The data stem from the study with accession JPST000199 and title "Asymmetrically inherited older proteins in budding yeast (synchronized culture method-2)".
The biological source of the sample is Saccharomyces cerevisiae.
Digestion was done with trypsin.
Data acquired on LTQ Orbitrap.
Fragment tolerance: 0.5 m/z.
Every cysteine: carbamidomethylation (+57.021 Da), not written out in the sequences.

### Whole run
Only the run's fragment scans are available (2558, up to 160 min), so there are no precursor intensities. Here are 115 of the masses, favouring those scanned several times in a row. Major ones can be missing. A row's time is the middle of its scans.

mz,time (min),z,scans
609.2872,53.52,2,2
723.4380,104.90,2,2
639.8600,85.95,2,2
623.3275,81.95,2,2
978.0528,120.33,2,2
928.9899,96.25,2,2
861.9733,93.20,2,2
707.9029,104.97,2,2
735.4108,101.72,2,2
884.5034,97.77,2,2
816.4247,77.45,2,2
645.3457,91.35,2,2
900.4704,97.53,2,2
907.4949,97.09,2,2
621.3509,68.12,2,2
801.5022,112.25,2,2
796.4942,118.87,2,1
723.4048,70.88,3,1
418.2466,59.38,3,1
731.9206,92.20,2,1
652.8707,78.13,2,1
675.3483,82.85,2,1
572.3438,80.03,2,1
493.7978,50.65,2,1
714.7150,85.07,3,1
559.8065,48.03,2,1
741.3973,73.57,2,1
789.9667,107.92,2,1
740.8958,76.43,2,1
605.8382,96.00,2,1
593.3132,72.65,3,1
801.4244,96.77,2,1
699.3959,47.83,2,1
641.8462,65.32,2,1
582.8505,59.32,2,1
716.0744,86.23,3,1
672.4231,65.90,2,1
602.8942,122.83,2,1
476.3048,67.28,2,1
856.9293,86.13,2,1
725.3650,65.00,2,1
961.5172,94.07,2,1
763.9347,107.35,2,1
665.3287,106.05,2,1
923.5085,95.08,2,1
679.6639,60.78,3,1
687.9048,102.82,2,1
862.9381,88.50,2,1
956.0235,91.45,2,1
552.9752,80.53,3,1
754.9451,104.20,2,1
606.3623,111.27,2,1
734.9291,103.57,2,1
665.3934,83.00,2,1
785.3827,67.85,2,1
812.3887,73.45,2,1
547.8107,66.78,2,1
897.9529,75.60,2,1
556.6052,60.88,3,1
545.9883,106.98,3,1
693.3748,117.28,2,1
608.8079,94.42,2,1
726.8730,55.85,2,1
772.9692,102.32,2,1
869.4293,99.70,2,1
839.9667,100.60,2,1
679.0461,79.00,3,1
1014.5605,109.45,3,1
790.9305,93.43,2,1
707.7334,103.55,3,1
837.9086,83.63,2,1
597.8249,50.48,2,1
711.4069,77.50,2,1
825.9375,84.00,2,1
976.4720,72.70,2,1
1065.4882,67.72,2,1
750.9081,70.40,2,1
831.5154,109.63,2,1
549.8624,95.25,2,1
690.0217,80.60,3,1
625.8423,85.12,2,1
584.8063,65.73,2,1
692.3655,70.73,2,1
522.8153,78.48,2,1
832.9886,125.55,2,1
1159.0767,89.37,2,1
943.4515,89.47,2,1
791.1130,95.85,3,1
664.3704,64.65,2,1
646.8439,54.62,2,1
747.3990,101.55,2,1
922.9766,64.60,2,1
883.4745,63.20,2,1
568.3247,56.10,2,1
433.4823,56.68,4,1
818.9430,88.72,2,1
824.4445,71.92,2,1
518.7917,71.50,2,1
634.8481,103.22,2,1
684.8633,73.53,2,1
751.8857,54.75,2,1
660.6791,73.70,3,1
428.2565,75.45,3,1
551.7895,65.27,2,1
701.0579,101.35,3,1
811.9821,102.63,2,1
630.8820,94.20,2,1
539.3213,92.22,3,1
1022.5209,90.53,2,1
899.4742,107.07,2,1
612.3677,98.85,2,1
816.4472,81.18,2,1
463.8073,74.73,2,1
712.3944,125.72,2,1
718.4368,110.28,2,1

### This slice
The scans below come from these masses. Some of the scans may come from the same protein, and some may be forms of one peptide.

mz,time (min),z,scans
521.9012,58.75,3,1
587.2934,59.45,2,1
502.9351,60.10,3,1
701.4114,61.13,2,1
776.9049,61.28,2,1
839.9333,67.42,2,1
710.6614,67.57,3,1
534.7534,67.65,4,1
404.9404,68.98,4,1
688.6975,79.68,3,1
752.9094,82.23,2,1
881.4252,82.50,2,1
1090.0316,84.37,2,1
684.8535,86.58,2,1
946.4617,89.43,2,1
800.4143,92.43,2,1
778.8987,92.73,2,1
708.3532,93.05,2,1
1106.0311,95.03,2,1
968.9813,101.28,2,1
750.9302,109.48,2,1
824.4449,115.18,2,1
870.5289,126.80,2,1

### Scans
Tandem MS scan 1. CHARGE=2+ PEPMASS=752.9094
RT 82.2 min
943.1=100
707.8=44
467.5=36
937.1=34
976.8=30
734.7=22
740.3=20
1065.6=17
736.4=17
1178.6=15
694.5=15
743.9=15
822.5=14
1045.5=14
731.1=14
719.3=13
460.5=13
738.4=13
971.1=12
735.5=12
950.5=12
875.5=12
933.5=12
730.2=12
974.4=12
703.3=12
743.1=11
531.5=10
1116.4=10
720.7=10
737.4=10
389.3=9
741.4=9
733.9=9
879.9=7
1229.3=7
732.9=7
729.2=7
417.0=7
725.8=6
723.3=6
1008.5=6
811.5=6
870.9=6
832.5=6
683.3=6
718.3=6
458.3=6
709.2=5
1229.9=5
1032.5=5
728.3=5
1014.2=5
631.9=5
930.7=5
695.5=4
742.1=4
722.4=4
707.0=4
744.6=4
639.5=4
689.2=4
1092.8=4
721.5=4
Marked peaks:
y3 +LTR 389.3
y4 +A 460.5
y5 +A 531.5
y6 +Y 694.5
y8 +GA 822.5
y9 +Q 950.5
y10 +D 1065.6
y11 +I 1178.6
y12 2+ +V 639.5
b7 683.3
b8 +G 740.3
b9 +A 811.5
b10 +Y 974.4
b11 +A 1045.5
b12 +A 1116.4
y9-NH3 933.5
b8-H2O 722.4
b8-NH3 723.3
precursor-H2O 2+ 743.9
y6 isotope 695.5
b8 isotope 741.4
Leading candidate: GAVVIDQGAYAALTR
ID confidence: 99%
Protein: Glutamate 5-kinase (PRO1, P32264)

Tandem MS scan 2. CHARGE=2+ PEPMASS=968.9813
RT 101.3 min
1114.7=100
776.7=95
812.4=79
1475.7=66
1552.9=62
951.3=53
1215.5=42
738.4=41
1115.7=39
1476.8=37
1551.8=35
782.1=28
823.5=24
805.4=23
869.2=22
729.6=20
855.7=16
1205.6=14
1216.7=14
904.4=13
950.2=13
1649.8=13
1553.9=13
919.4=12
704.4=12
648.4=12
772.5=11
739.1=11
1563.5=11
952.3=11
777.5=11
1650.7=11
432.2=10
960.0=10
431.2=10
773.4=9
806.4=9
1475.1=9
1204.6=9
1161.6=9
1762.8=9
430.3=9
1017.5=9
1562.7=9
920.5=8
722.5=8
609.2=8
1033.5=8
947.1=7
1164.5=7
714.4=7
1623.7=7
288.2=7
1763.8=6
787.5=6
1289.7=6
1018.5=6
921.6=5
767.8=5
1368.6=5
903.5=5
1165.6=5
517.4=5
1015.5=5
Marked peaks:
y2 +IR 288.2
y4 +ND 517.4
y5 +M 648.4
y6 +Q 776.7
y7 +Q 904.4
y8 +L 1017.5
y9 +P 1114.7
y10 +T 1215.5
y12 +PY 1475.7
y12 2+ 738.4
y13 +S 1562.7
y13 2+ 782.1
y14 2+ +F 855.7
b7 722.5
b8 +T 823.5
b10 +PL 1033.5
b11 +Q 1161.6
b12 +Q 1289.7
b15 +MND 1649.8
b16 +I 1762.8
b7-H2O 704.4
b8-H2O 805.4
b10-H2O 1015.5
precursor-H2O 2+ 960.0
b8-H2O isotope 806.4
y8 isotope 1018.5
y9 isotope 1115.7
y10 isotope 1216.7
y12 isotope 1476.8
b15 isotope 1650.7
b16 isotope 1763.8
Leading candidate: GGLFSPYTPLQQMNDIR
ID confidence: 99%
Protein: Late secretory pathway protein AVL9 (AVL9, Q12500)

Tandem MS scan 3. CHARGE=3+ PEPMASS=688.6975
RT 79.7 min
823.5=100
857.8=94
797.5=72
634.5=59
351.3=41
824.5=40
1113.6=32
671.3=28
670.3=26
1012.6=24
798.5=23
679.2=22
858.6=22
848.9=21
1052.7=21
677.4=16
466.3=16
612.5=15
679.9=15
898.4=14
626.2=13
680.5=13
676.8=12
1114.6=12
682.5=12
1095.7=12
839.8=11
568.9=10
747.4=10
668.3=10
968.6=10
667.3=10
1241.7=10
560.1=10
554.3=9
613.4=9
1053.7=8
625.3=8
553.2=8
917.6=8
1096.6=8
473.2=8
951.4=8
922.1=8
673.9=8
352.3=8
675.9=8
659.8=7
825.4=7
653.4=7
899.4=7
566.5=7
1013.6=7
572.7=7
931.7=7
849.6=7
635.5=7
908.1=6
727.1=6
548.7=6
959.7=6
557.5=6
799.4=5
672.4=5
Marked peaks:
y3 +FGK 351.3
y4 +D 466.3
y5 +F 613.4
y7 +PL 823.5
y9 +TK 1052.7
y11 2+ +TN 634.5
y15 2+ 849.6
b6 682.5
b7 +D 797.5
b9 +TN 1012.6
b10 +T 1113.6
b10 2+ 557.5
b11 +K 1241.7
b12 2+ +P 670.3
b15 2+ +LFD 857.8
b17 2+ +FG 959.7
y13-H2O 2+ 747.4
b10-H2O 1095.7
b11-H2O 2+ 612.5
b16-H2O 2+ 922.1
y3 isotope 352.3
b7 isotope 798.5
y7 isotope 824.5
b9 isotope 1013.6
y9 isotope 1053.7
b10 isotope 1114.6
Leading candidate: RLPVSEDTNTKPLFDFGK
ID confidence: 99%
Protein: Nucleoporin NUP1 (NUP1, P20676)

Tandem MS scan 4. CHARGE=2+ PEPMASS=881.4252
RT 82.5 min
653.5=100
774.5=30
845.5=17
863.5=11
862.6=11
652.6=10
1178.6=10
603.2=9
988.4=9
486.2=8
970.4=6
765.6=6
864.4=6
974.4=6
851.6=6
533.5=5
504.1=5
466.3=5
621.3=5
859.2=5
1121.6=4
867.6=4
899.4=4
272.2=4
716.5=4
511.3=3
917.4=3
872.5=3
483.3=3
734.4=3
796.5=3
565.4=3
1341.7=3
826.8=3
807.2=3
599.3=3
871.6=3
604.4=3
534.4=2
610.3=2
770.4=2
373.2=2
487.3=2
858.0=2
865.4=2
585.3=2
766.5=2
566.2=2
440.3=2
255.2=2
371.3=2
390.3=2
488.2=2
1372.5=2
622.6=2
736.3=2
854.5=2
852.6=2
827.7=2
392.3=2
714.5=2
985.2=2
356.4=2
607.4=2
Marked peaks:
y3 +QSR 390.3
y7 774.5
y8 +A 845.5
y10 +FE 1121.6
y11 +G 1178.6
y12 +Y 1341.7
y14 2+ +YS 796.5
b8 917.4
b9 +A 988.4
y3-NH3 373.2
y4-NH3 486.2
b7-H2O 770.4
b8-H2O 899.4
b9-H2O 970.4
precursor-H2O 2+ 872.5
y4-NH3 isotope 487.3
Leading candidate: GIYSYGFEAPSSIQSR
ID confidence: 99%
Protein: ATP-dependent RNA helicase FAL1 (FAL1, Q12099)

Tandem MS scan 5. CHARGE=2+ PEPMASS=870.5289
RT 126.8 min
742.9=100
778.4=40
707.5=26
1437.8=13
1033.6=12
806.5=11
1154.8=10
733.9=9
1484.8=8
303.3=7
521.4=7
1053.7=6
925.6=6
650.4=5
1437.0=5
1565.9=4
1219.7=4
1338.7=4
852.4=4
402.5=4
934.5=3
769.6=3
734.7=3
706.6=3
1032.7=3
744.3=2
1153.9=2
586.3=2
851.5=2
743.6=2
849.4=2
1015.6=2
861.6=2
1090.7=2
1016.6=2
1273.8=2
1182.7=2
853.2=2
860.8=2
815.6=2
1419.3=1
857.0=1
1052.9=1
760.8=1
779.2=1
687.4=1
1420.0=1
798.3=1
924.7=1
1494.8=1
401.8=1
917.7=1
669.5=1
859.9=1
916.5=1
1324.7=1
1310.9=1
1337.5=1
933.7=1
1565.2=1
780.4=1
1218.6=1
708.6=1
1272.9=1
Marked peaks: no ion series assigned
Leading candidate: no reliable match

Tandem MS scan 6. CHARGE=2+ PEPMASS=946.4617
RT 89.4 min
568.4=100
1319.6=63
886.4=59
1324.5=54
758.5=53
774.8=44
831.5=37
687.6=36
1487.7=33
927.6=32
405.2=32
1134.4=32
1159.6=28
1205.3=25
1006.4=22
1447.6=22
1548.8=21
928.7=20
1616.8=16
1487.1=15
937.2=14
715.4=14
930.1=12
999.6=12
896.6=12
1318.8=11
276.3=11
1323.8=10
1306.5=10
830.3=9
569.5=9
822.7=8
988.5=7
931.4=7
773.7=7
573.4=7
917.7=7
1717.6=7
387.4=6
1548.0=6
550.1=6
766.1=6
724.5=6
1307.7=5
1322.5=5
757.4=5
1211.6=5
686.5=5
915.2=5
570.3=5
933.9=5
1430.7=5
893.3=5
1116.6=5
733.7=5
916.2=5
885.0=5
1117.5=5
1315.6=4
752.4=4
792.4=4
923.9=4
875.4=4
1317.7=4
Marked peaks:
y5 687.6
y6 +A 758.5
y7 +Q 886.4
y8 +I 999.6
y9 +C 1159.6
y10 +C 1319.6
y11 +Q 1447.6
y11 2+ 724.5
y12 +T 1548.8
y12 2+ 774.8
y13 2+ +I 831.5
b5 573.4
b7 +CC 893.3
b8 +I 1006.4
b9 +Q 1134.4
b10 +A 1205.3
b11 +L 1318.8
y11-NH3 1430.7
b6-H2O 715.4
b7-H2O 875.4
b8-H2O 988.5
b9-H2O 1116.6
precursor-H2O 2+ 937.2
Leading candidate: VMITQCCIQALYETR[+6.0201]
ID confidence: 99%
Protein: rRNA-processing protein UTP23 (UTP23, Q12339)

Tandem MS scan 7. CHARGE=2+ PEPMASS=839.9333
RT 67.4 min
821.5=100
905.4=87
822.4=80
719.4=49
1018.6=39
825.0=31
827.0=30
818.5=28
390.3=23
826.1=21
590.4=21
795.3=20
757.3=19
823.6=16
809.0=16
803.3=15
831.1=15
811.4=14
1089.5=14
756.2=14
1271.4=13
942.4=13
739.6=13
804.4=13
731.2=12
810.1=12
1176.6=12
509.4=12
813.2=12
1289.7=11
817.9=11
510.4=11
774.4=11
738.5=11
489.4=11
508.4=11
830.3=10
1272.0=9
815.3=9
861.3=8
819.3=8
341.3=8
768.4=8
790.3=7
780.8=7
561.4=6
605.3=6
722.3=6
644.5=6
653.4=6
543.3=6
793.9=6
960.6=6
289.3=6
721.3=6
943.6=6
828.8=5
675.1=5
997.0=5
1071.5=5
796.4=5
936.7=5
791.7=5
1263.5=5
Marked peaks:
y2 +NR 289.3
y3 +T 390.3
y4 +V 489.4
y6 +ET 719.4
y7 +V 818.5
y8 +S 905.4
y9 +I 1018.6
y11 +SA 1176.6
y12 +S 1263.5
b8 774.4
b10 +SV 960.6
b13 +ETV 1289.7
b7-NH3 644.5
b8-NH3 757.3
y5 or b6 590.4
y10 or b11 1089.5
precursor-H2O 2+ 831.1
Leading candidate: VTTNSSAISVETVTNR
ID confidence: 99%
Protein: Membrane-anchored lipid-binding protein LAM6 (LAM6, Q08001)

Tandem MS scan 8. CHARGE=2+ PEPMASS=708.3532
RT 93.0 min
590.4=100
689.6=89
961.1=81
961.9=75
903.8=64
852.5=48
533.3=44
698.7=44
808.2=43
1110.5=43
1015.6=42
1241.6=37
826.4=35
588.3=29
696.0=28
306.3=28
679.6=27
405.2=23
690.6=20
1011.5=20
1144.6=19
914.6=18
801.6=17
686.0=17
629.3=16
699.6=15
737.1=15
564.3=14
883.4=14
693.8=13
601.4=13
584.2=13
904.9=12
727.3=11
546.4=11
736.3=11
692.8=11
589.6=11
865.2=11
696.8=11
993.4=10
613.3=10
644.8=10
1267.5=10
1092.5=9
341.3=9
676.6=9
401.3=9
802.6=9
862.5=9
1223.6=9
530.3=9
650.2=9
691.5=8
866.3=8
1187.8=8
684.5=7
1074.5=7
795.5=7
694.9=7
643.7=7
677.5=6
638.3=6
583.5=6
Marked peaks:
y2 +MR 306.3
y3 +V 405.2
y4 +Q 533.3
y5 +G 590.4
y6 +V 689.6
y7 +Y 852.5
y8 +Y 1015.6
y9 +E 1144.6
y10 2+ +I 629.3
b4 401.3
b5 +Y 564.3
b6 +Y 727.3
b7 +V 826.4
b8 +G 883.4
b9 +Q 1011.5
b10 +V 1110.5
b11 +M 1241.6
b5-H2O 546.4
b9-H2O 993.4
b10-H2O 1092.5
b11-H2O 1223.6
y6 isotope 690.6
Leading candidate: ASIEYYVGQVMR
ID confidence: 99%
Protein: Exosome complex exonuclease DIS3 (DIS3, Q08162)

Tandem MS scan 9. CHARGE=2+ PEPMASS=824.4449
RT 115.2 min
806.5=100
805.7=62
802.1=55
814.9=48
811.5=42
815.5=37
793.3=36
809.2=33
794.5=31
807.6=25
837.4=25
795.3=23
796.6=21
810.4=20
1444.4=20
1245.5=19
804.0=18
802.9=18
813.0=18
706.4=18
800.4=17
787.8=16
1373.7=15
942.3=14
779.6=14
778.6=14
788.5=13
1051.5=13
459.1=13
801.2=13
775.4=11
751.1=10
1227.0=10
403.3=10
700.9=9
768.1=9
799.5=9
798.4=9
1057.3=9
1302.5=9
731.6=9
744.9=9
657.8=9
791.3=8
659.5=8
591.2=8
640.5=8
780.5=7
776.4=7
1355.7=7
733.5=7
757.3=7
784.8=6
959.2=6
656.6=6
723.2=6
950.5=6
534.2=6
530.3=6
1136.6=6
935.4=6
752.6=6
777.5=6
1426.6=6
Marked peaks:
y5 403.3
y6 +M 534.2
y7 +G 591.2
y8 +D 706.4
y9 +M 837.4
y10 +L 950.5
y11 +T 1051.5
b8 811.5
b12 1245.5
b13 +G 1302.5
b14 +A 1373.7
b14-H2O 1355.7
b15-H2O 1426.6
precursor-H2O 2+ 815.5
Leading candidate: VVATLLTLMDGMGAAGK
ID confidence: 99%
Protein: ATPase family gene 2 protein (AFG2, P32794)

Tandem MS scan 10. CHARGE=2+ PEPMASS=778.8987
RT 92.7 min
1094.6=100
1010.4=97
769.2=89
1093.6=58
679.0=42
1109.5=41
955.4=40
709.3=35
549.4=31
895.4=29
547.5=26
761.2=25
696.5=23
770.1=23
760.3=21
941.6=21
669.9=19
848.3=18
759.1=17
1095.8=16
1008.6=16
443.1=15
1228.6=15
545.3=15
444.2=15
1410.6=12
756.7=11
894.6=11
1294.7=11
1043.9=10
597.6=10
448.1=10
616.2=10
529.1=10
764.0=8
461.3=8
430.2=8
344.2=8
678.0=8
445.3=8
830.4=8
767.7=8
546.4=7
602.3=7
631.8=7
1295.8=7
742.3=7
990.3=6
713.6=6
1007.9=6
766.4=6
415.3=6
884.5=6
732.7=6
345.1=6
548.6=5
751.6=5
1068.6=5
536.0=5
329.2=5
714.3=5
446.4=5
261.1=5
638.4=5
Marked peaks:
y6 638.4
y8 2+ +GY 430.2
y9 +P 955.4
y10 +L 1068.6
b5 602.3
a4 461.3
Leading candidate: ILFDLPGYSTSTSR
ID confidence: 40%
Could also be: other [60%]
Protein: Genetic interactor of prohibitins 3, mitochondrial (GEP3, Q08622), if the peptide is right

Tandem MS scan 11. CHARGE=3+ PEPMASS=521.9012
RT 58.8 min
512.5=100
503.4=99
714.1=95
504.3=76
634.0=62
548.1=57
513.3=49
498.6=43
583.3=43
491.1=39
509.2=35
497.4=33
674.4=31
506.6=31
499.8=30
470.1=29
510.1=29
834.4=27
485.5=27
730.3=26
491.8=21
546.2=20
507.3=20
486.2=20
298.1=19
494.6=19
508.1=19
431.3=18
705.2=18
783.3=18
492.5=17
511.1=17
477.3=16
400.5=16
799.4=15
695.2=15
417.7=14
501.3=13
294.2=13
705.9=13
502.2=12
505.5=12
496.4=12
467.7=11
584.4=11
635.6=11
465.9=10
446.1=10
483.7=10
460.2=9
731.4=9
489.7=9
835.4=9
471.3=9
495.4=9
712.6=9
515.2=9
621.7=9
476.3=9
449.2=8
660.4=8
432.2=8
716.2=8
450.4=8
Marked peaks:
y2 +LR[+6.0201] 294.2
y3 +H 431.3
y5 +QD 674.4
y6 +C 834.4
y6 2+ 417.7
y7 2+ +F 491.1
y8 2+ +I 548.1
y10 2+ +GD 634.0
y11 2+ +C 714.1
b2 +HC 298.1
b4 +GD 470.1
b5 +I 583.3
b6 +F 730.3
b4 isotope 471.3
b5 isotope 584.4
b6 isotope 731.4
y6 isotope 835.4
Leading candidate: HCGDIFCQDHLR[+6.0201]
ID confidence: 99%
Protein: Glutamine sensor PIB2 (PIB2, P53191)

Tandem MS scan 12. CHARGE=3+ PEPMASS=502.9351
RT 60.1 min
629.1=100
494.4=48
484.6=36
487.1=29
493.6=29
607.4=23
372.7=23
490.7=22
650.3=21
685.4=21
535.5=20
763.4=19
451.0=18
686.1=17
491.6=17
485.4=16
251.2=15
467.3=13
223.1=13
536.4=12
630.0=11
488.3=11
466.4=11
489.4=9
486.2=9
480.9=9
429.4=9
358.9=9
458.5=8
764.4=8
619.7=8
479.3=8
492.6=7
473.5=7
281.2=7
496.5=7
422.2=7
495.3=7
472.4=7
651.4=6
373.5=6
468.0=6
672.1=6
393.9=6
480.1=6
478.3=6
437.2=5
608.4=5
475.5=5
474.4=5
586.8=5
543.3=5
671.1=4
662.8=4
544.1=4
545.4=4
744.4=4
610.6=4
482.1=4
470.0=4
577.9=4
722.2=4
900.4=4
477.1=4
Marked peaks:
y4 422.2
y6 +DI 650.3
y7 +I 763.4
y8 +H 900.4
y8 2+ 451.0
y12 2+ 629.1
y13 2+ +I 685.4
b2 +HI 251.2
b4 +GE 437.2
b6 +VA 607.4
b7 +H 744.4
b7 2+ 372.7
b8 2+ +I 429.4
b9 2+ +D 487.1
b10 2+ +I 543.3
a2 223.1
b6 isotope 608.4
y6 isotope 651.4
y7 isotope 764.4
Leading candidate: HIGEVAHIDISTSK
ID confidence: 99%
Protein: Protein NNF2 (NNF2, P53253)

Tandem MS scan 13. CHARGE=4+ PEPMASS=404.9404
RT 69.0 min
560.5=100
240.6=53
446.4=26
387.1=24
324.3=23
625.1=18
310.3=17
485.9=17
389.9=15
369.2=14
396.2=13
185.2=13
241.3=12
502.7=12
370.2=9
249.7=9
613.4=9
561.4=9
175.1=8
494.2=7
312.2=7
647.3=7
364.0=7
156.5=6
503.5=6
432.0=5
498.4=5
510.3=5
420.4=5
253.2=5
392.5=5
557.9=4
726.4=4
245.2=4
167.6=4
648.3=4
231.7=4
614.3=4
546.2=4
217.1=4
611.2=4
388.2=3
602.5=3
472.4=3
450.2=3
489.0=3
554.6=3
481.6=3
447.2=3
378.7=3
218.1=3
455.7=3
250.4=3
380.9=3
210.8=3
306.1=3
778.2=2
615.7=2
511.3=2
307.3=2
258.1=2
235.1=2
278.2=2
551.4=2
Marked peaks:
y1 +R 175.1
y2 +H 312.2
y3 +G 369.2
y3 2+ 185.2
y4 2+ +E 249.7
y5 +D 613.4
y6 +I 726.4
y7 2+ +I 420.4
y8 2+ +M 485.9
b2 +HD 253.2
b4 +WA 510.3
b5 +H 647.3
b6 +M 778.2
b6 2+ 389.9
b7 2+ +I 446.4
b8 2+ +I 502.7
b9 2+ +D 560.5
b10 2+ +E 625.1
b2-H2O 235.1
b5 2+ or y8 3+ 324.3
y5 isotope 614.3
b5 isotope 648.3
Leading candidate: HDWAHMIIDEGHR
ID confidence: 99%
Protein: Nuclear protein STH1/NPS1 (STH1, P32597)

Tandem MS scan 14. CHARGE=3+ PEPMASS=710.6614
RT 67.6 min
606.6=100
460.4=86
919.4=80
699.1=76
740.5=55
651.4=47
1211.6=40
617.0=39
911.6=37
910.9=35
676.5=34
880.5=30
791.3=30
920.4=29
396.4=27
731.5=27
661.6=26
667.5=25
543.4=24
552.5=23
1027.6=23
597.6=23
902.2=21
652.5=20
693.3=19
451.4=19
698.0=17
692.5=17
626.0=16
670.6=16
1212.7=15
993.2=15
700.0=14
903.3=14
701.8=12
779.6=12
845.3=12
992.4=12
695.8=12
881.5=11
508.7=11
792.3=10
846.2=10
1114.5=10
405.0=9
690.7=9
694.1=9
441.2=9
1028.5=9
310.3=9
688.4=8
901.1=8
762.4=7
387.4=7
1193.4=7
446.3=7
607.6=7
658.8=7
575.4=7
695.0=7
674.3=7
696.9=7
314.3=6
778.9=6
Marked peaks:
y2 +YK 310.3
y3 +M 441.2
y5 +PL 651.4
y7 +TQ 880.5
y8 +F 1027.6
y9 +S 1114.5
y10 +P 1211.6
y10 2+ 606.6
y11 2+ +Q 670.6
b4 446.3
b5 +E 575.4
b7 +TD 791.3
b7 2+ 396.4
b8 +Q 919.4
b8 2+ 460.4
b9 2+ +P 508.7
b10 2+ +S 552.5
b11 2+ +F 626.0
b12 2+ +T 676.5
b13 2+ +Q 740.5
b15 2+ +PL 845.3
b16 2+ +M 910.9
b17 2+ +Y 992.4
y6-NH3 762.4
b3-H2O 314.3
b10-H2O 2+ 543.4
b11-H2O 2+ 617.0
b12-H2O 2+ 667.5
b13-H2O 2+ 731.5
y5 isotope 652.5
b7 isotope 792.3
y7 isotope 881.5
b8 isotope 920.4
y8 isotope 1028.5
y10 isotope 1212.7
Leading candidate: HGHNETDQPSFTQPLMYK
ID confidence: 99%
Protein: 2-oxoglutarate dehydrogenase, mitochondrial (KGD1, P20967)

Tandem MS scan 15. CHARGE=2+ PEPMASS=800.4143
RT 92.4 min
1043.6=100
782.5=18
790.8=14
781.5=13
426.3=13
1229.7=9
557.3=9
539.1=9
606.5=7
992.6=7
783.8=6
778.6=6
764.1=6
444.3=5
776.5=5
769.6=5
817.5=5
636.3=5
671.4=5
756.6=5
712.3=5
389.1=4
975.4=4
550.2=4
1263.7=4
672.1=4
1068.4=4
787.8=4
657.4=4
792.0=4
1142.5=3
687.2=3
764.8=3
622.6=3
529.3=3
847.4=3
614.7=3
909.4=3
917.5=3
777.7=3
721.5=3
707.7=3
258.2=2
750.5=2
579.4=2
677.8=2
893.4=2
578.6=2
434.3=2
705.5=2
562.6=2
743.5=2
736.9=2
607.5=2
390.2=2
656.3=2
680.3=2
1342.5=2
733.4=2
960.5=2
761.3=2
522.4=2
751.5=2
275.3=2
Marked peaks:
y7 817.5
y9 +PE 1043.6
y11 +SV 1229.7
b2 +WA 258.2
b5 +ISV 557.3
b5-H2O 539.1
a5 529.3
Leading candidate: WAISVPEPSQMINK
ID confidence: 90%
Protein: Probable electron transfer flavoprotein-ubiquinone oxidoreductase, mitochondrial (CIR2, Q08822)

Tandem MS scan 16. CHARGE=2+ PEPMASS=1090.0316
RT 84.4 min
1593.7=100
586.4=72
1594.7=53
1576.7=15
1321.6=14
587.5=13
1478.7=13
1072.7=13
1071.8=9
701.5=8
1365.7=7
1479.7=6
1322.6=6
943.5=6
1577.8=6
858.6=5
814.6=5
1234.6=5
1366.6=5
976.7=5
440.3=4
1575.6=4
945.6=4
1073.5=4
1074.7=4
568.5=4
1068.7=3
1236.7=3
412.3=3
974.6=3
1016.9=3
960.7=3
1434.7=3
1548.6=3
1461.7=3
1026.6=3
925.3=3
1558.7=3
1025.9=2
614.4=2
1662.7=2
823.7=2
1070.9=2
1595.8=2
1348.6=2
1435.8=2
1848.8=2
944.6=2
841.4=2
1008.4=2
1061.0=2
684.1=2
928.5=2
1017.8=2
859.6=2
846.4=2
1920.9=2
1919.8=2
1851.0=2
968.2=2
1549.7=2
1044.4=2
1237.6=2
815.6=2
Marked peaks:
y6 586.4
y7 +D 701.5
y8 +I 814.6
y9 +E 943.5
y11 +CM 1234.6
y12 +S 1321.6
y13 +L 1434.7
y14 +N 1548.6
y18 2+ 976.7
b8 858.6
b9 +S 945.6
b11 +CM 1236.7
b12 +E 1365.7
b13 +I 1478.7
b14 +D 1593.7
b17 +PSA 1848.8
y6-H2O 568.5
b6-NH3 614.4
b9-NH3 928.5
b12-NH3 1348.6
b13-NH3 1461.7
b14-NH3 1576.7
y6 isotope 587.5
y8 isotope 815.6
b8 isotope 859.6
y9 isotope 944.6
b11 isotope 1237.6
y12 isotope 1322.6
b12 isotope 1366.6
y13 isotope 1435.8
b13 isotope 1479.7
y14 isotope 1549.7
b14-NH3 isotope 1577.8
b14 isotope 1594.7
Leading candidate: KVTGMNNLSCMEIDPSAALK
ID confidence: 99%
Protein: ATPase GET3 (GET3, Q12154)

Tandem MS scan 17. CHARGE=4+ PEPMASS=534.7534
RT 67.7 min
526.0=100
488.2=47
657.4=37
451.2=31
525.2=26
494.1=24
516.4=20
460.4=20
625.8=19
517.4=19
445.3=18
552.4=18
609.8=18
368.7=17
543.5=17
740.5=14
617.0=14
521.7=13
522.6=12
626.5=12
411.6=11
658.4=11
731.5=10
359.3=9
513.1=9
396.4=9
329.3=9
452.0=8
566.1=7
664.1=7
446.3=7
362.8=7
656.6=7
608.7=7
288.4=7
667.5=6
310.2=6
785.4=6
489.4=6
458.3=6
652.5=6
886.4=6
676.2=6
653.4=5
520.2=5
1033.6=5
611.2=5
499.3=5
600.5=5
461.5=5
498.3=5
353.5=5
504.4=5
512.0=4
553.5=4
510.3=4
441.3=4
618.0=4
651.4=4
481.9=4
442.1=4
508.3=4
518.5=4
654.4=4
Against scan 14, the neutral mass is about 6.02 Da heavier. Recurring here: scan 14's b7 2+, b8 2+, b10 2+, b11 2+ and b13 2+. Shifted by that mass, divided by the ion's charge: scan 14's y5 to 657.4, y7 to 886.4, y8 to 1033.6, y10 2+ to 609.8.
Marked peaks:
y5 657.4
y5 2+ 329.3
y6 +Q 785.4
y7 +T 886.4
y8 +F 1033.6
y10 2+ +PS 609.8
b7 2+ 396.4
b8 2+ +Q 460.4
b10 2+ +PS 552.4
b10 3+ 368.7
b11 2+ +F 625.8
b12 3+ +T 451.2
b13 2+ +Q 740.5
b13 3+ 494.1
b11-H2O 2+ 617.0
y5 isotope 658.4
Leading candidate: HGHNETDQPSFTQPLMYK[+6.0201]
ID confidence: 99%
Protein: 2-oxoglutarate dehydrogenase, mitochondrial (KGD1, P20967)

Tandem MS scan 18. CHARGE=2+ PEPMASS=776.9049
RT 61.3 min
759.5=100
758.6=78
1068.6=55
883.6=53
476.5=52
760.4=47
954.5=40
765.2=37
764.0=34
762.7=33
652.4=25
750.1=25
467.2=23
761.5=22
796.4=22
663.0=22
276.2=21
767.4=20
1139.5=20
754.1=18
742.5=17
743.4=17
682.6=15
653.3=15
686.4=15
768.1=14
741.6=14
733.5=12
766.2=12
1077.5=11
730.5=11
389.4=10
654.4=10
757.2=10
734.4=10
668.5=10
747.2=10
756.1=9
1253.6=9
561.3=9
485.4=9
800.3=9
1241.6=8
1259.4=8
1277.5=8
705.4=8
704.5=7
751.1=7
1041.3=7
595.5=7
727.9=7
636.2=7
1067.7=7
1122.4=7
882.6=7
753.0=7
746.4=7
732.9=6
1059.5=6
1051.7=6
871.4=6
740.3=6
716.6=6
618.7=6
Marked peaks:
y5 595.5
y6 +S 682.6
y7 +N 796.4
y8 +S 883.6
y9 +A 954.5
y10 +N 1068.6
y11 +A 1139.5
y12 +N 1253.6
y13 2+ +A 663.0
b5 485.4
b8 +NAS 757.2
b9 +N 871.4
y10-NH3 1051.7
b5-H2O 467.2
b7-H2O 652.4
b8-NH3 740.3
Leading candidate: EVANANASNSLSITR[+6.0201]
ID confidence: 99%
Protein: Antiviral helicase SKI2 (SKI2, P35207)

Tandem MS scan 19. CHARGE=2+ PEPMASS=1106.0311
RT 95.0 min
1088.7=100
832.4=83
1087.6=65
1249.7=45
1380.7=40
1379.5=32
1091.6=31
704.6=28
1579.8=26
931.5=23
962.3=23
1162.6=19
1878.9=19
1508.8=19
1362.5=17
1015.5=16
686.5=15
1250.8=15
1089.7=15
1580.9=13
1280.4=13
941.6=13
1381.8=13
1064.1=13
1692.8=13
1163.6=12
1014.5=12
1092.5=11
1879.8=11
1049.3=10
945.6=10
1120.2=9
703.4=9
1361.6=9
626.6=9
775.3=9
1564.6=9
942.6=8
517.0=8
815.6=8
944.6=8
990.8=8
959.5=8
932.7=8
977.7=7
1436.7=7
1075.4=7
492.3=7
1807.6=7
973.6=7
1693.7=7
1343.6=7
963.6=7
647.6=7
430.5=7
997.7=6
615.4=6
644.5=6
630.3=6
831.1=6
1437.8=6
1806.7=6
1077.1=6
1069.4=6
Marked peaks:
y7 775.3
y8 +G 832.4
y9 +V 931.5
y10 +C 1091.6
y11 +A 1162.6
y12 +S 1249.7
y13 +M 1380.7
y14 +Q 1508.8
y15 +A 1579.8
b7 703.4
b13 1379.5
b14 +G 1436.7
b15 +Q 1564.6
b18 +QSV 1878.9
y6-NH3 630.3
b6-NH3 615.4
b7-NH3 686.5
b9-H2O 944.6
b9-NH3 945.6
b13-H2O 1361.6
y16 or b16 1692.8
y9 isotope 932.7
y10 isotope 1092.5
y11 isotope 1163.6
y12 isotope 1250.8
y13 isotope 1381.8
b14 isotope 1437.8
y15 isotope 1580.9
b18 isotope 1879.8
Leading candidate: GSFINIAQMSACVGQQSVEGK
ID confidence: 99%
Protein: DNA-directed RNA polymerase II subunit RPB1 (RPO21, P04050)

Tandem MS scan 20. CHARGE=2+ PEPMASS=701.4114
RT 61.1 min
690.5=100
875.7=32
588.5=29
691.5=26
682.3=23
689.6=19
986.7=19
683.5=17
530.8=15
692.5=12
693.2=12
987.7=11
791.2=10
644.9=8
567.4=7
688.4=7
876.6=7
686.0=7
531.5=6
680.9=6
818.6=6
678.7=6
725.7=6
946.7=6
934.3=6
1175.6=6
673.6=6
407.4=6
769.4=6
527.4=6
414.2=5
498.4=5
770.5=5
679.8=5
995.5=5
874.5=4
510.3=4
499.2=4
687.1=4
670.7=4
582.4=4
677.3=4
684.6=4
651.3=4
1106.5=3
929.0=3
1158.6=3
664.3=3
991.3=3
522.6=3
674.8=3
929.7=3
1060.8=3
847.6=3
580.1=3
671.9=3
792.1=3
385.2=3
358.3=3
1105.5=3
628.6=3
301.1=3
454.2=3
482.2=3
Marked peaks:
y3 +LLR[+6.0201] 407.4
y7 847.6
y10 +PIT 1158.6
y11 2+ +E 644.9
b4 454.2
b9 995.5
b6-NH3 651.3
a5 527.4
precursor-NH3 2+ 693.2
Leading candidate: NEPITINNVLLR[+6.0201]
ID confidence: 45%
Could also be: other [55%]
Protein: Phospholipid-transporting ATPase DNF1 (DNF1, P32660), if the peptide is right

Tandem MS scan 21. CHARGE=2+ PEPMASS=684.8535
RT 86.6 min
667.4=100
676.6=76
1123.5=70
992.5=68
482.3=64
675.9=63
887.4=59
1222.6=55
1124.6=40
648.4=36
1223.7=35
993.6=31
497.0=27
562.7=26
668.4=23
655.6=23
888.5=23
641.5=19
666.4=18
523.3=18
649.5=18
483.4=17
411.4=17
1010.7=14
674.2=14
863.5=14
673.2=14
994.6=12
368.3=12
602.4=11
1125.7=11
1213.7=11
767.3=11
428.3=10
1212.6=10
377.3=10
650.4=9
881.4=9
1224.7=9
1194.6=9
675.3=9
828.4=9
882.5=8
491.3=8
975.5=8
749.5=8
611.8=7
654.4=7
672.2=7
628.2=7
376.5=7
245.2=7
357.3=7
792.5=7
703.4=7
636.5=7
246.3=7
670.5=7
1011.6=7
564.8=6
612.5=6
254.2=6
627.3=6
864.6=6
Marked peaks:
y3 +MVK 377.3
y7 887.4
y10 +PLD 1212.6
b2 +RP 254.2
b4 +LD 482.3
b6 +YF 792.5
b7 +A 863.5
b8 +E 992.5
b9 +M 1123.5
b10 +V 1222.6
b10 2+ 611.8
b5-H2O 627.3
b5-NH3 628.2
b8-NH3 975.5
y10-H2O or a10 1194.6
precursor-H2O 2+ 675.9
b4 isotope 483.4
b7 isotope 864.6
y7 isotope 888.5
b8 isotope 993.6
b9 isotope 1124.6
b10 isotope 1223.7
Leading candidate: RPLDYFAEMVK
ID confidence: 99%
Protein: rRNA-processing protein EBP2 (EBP2, P36049)

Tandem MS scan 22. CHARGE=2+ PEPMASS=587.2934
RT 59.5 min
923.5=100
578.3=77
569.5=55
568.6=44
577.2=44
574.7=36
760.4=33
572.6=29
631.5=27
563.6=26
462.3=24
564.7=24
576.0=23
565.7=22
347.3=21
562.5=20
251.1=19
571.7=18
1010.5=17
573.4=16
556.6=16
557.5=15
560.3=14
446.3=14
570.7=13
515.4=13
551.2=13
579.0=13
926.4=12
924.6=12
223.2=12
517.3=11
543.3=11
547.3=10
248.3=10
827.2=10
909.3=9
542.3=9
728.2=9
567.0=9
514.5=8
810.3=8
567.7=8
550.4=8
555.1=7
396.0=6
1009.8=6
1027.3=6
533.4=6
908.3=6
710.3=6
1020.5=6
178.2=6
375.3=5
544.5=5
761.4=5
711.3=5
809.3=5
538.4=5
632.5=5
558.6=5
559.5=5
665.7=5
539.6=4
Marked peaks:
y2 +TK 248.3
y3 +V 347.3
y4 +V 446.3
y5 +A 517.3
y6 +N 631.5
y7 +E 760.4
y8 +Y 923.5
y8 2+ 462.3
y9 +S 1010.5
b2 +YS 251.1
b4 +YE 543.3
b6 +NA 728.2
b7 +V 827.2
b8 +V 926.4
b3-H2O 396.0
b6-H2O 710.3
b7-H2O 809.3
b7-NH3 810.3
b8-H2O 908.3
a2 223.2
precursor-H2O 2+ 578.3
y6 isotope 632.5
y7 isotope 761.4
y8 isotope 924.6
Leading candidate: YSYENAVVTK
ID confidence: 99%
Protein: Inositol-3-phosphate synthase (INO1, P11986)

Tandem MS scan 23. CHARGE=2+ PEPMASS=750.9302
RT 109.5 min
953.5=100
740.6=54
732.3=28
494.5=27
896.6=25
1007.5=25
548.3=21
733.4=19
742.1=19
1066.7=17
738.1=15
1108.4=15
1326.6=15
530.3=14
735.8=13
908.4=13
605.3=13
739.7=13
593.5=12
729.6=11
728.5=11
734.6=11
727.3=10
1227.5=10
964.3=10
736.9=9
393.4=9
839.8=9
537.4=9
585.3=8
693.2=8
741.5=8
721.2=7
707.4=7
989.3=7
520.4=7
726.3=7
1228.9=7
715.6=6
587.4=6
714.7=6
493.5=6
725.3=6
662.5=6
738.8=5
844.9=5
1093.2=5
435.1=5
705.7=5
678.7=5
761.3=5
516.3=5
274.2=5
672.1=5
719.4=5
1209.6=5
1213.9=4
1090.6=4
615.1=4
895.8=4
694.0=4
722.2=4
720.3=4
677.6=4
Marked peaks:
y3 +LVR[+6.0201] 393.4
y4 +T 494.5
y5 +V 593.5
y6 +F 740.6
y7 +V 839.8
y8 +G 896.6
y9 +G 953.5
y10 +I 1066.7
y11 +F 1213.9
y12 2+ +E 672.1
y13 2+ +S 715.6
b4 435.1
b5 +I 548.3
b6 +G 605.3
b7 +G 662.5
b8 +V 761.3
b9 +F 908.4
b10 +V 1007.5
b11 +T 1108.4
b5-H2O 530.3
b6-H2O 587.4
b11-H2O 1090.6
a5 520.4
precursor-H2O 2+ 742.1
y6 isotope 741.5
Leading candidate: ASEFIGGVFVTLVR[+6.0201]
ID confidence: 99%
Protein: MYG1 protein YER156C (YER156C, P40093)

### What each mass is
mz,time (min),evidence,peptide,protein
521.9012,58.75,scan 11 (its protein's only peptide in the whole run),HCGDIFCQDHLR[+6.0201],PIB2 (rests on one peptide)
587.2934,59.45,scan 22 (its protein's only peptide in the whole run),YSYENAVVTK,INO1 (rests on one peptide)
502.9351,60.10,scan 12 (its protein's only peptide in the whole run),HIGEVAHIDISTSK,NNF2 (rests on one peptide)
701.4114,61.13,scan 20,NEPITINNVLLR[+6.0201] (only a guess),"DNF1, if the peptide is right"
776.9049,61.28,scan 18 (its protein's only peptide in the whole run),EVANANASNSLSITR[+6.0201],SKI2 (rests on one peptide)
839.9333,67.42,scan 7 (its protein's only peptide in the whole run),VTTNSSAISVETVTNR,LAM6 (rests on one peptide)
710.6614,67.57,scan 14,HGHNETDQPSFTQPLMYK,KGD1
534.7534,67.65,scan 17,HGHNETDQPSFTQPLMYK[+6.0201],KGD1
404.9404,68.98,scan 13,HDWAHMIIDEGHR,STH1
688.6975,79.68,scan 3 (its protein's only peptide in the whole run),RLPVSEDTNTKPLFDFGK,NUP1 (rests on one peptide)
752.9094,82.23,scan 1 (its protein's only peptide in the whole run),GAVVIDQGAYAALTR,PRO1 (rests on one peptide)
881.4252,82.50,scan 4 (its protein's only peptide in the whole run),GIYSYGFEAPSSIQSR,FAL1 (rests on one peptide)
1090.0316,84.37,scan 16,KVTGMNNLSCMEIDPSAALK,GET3
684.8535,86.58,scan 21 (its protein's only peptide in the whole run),RPLDYFAEMVK,EBP2 (rests on one peptide)
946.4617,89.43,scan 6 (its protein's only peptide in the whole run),VMITQCCIQALYETR[+6.0201],UTP23 (rests on one peptide)
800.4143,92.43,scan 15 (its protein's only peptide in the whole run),WAISVPEPSQMINK,CIR2 (rests on one peptide)
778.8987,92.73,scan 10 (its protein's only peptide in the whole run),ILFDLPGYSTSTSR (only a guess),"GEP3, if the peptide is right (rests on one peptide)"
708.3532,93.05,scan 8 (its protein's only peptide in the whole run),ASIEYYVGQVMR,DIS3 (rests on one peptide)
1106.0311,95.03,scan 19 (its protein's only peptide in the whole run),GSFINIAQMSACVGQQSVEGK,RPO21 (rests on one peptide)
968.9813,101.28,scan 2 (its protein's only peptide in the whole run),GGLFSPYTPLQQMNDIR,AVL9 (rests on one peptide)
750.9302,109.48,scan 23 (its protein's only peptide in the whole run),ASEFIGGVFVTLVR[+6.0201],YER156C (rests on one peptide)
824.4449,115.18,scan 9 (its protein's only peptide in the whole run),VVATLLTLMDGMGAAGK,AFG2 (rests on one peptide)
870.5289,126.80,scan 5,not assigned,-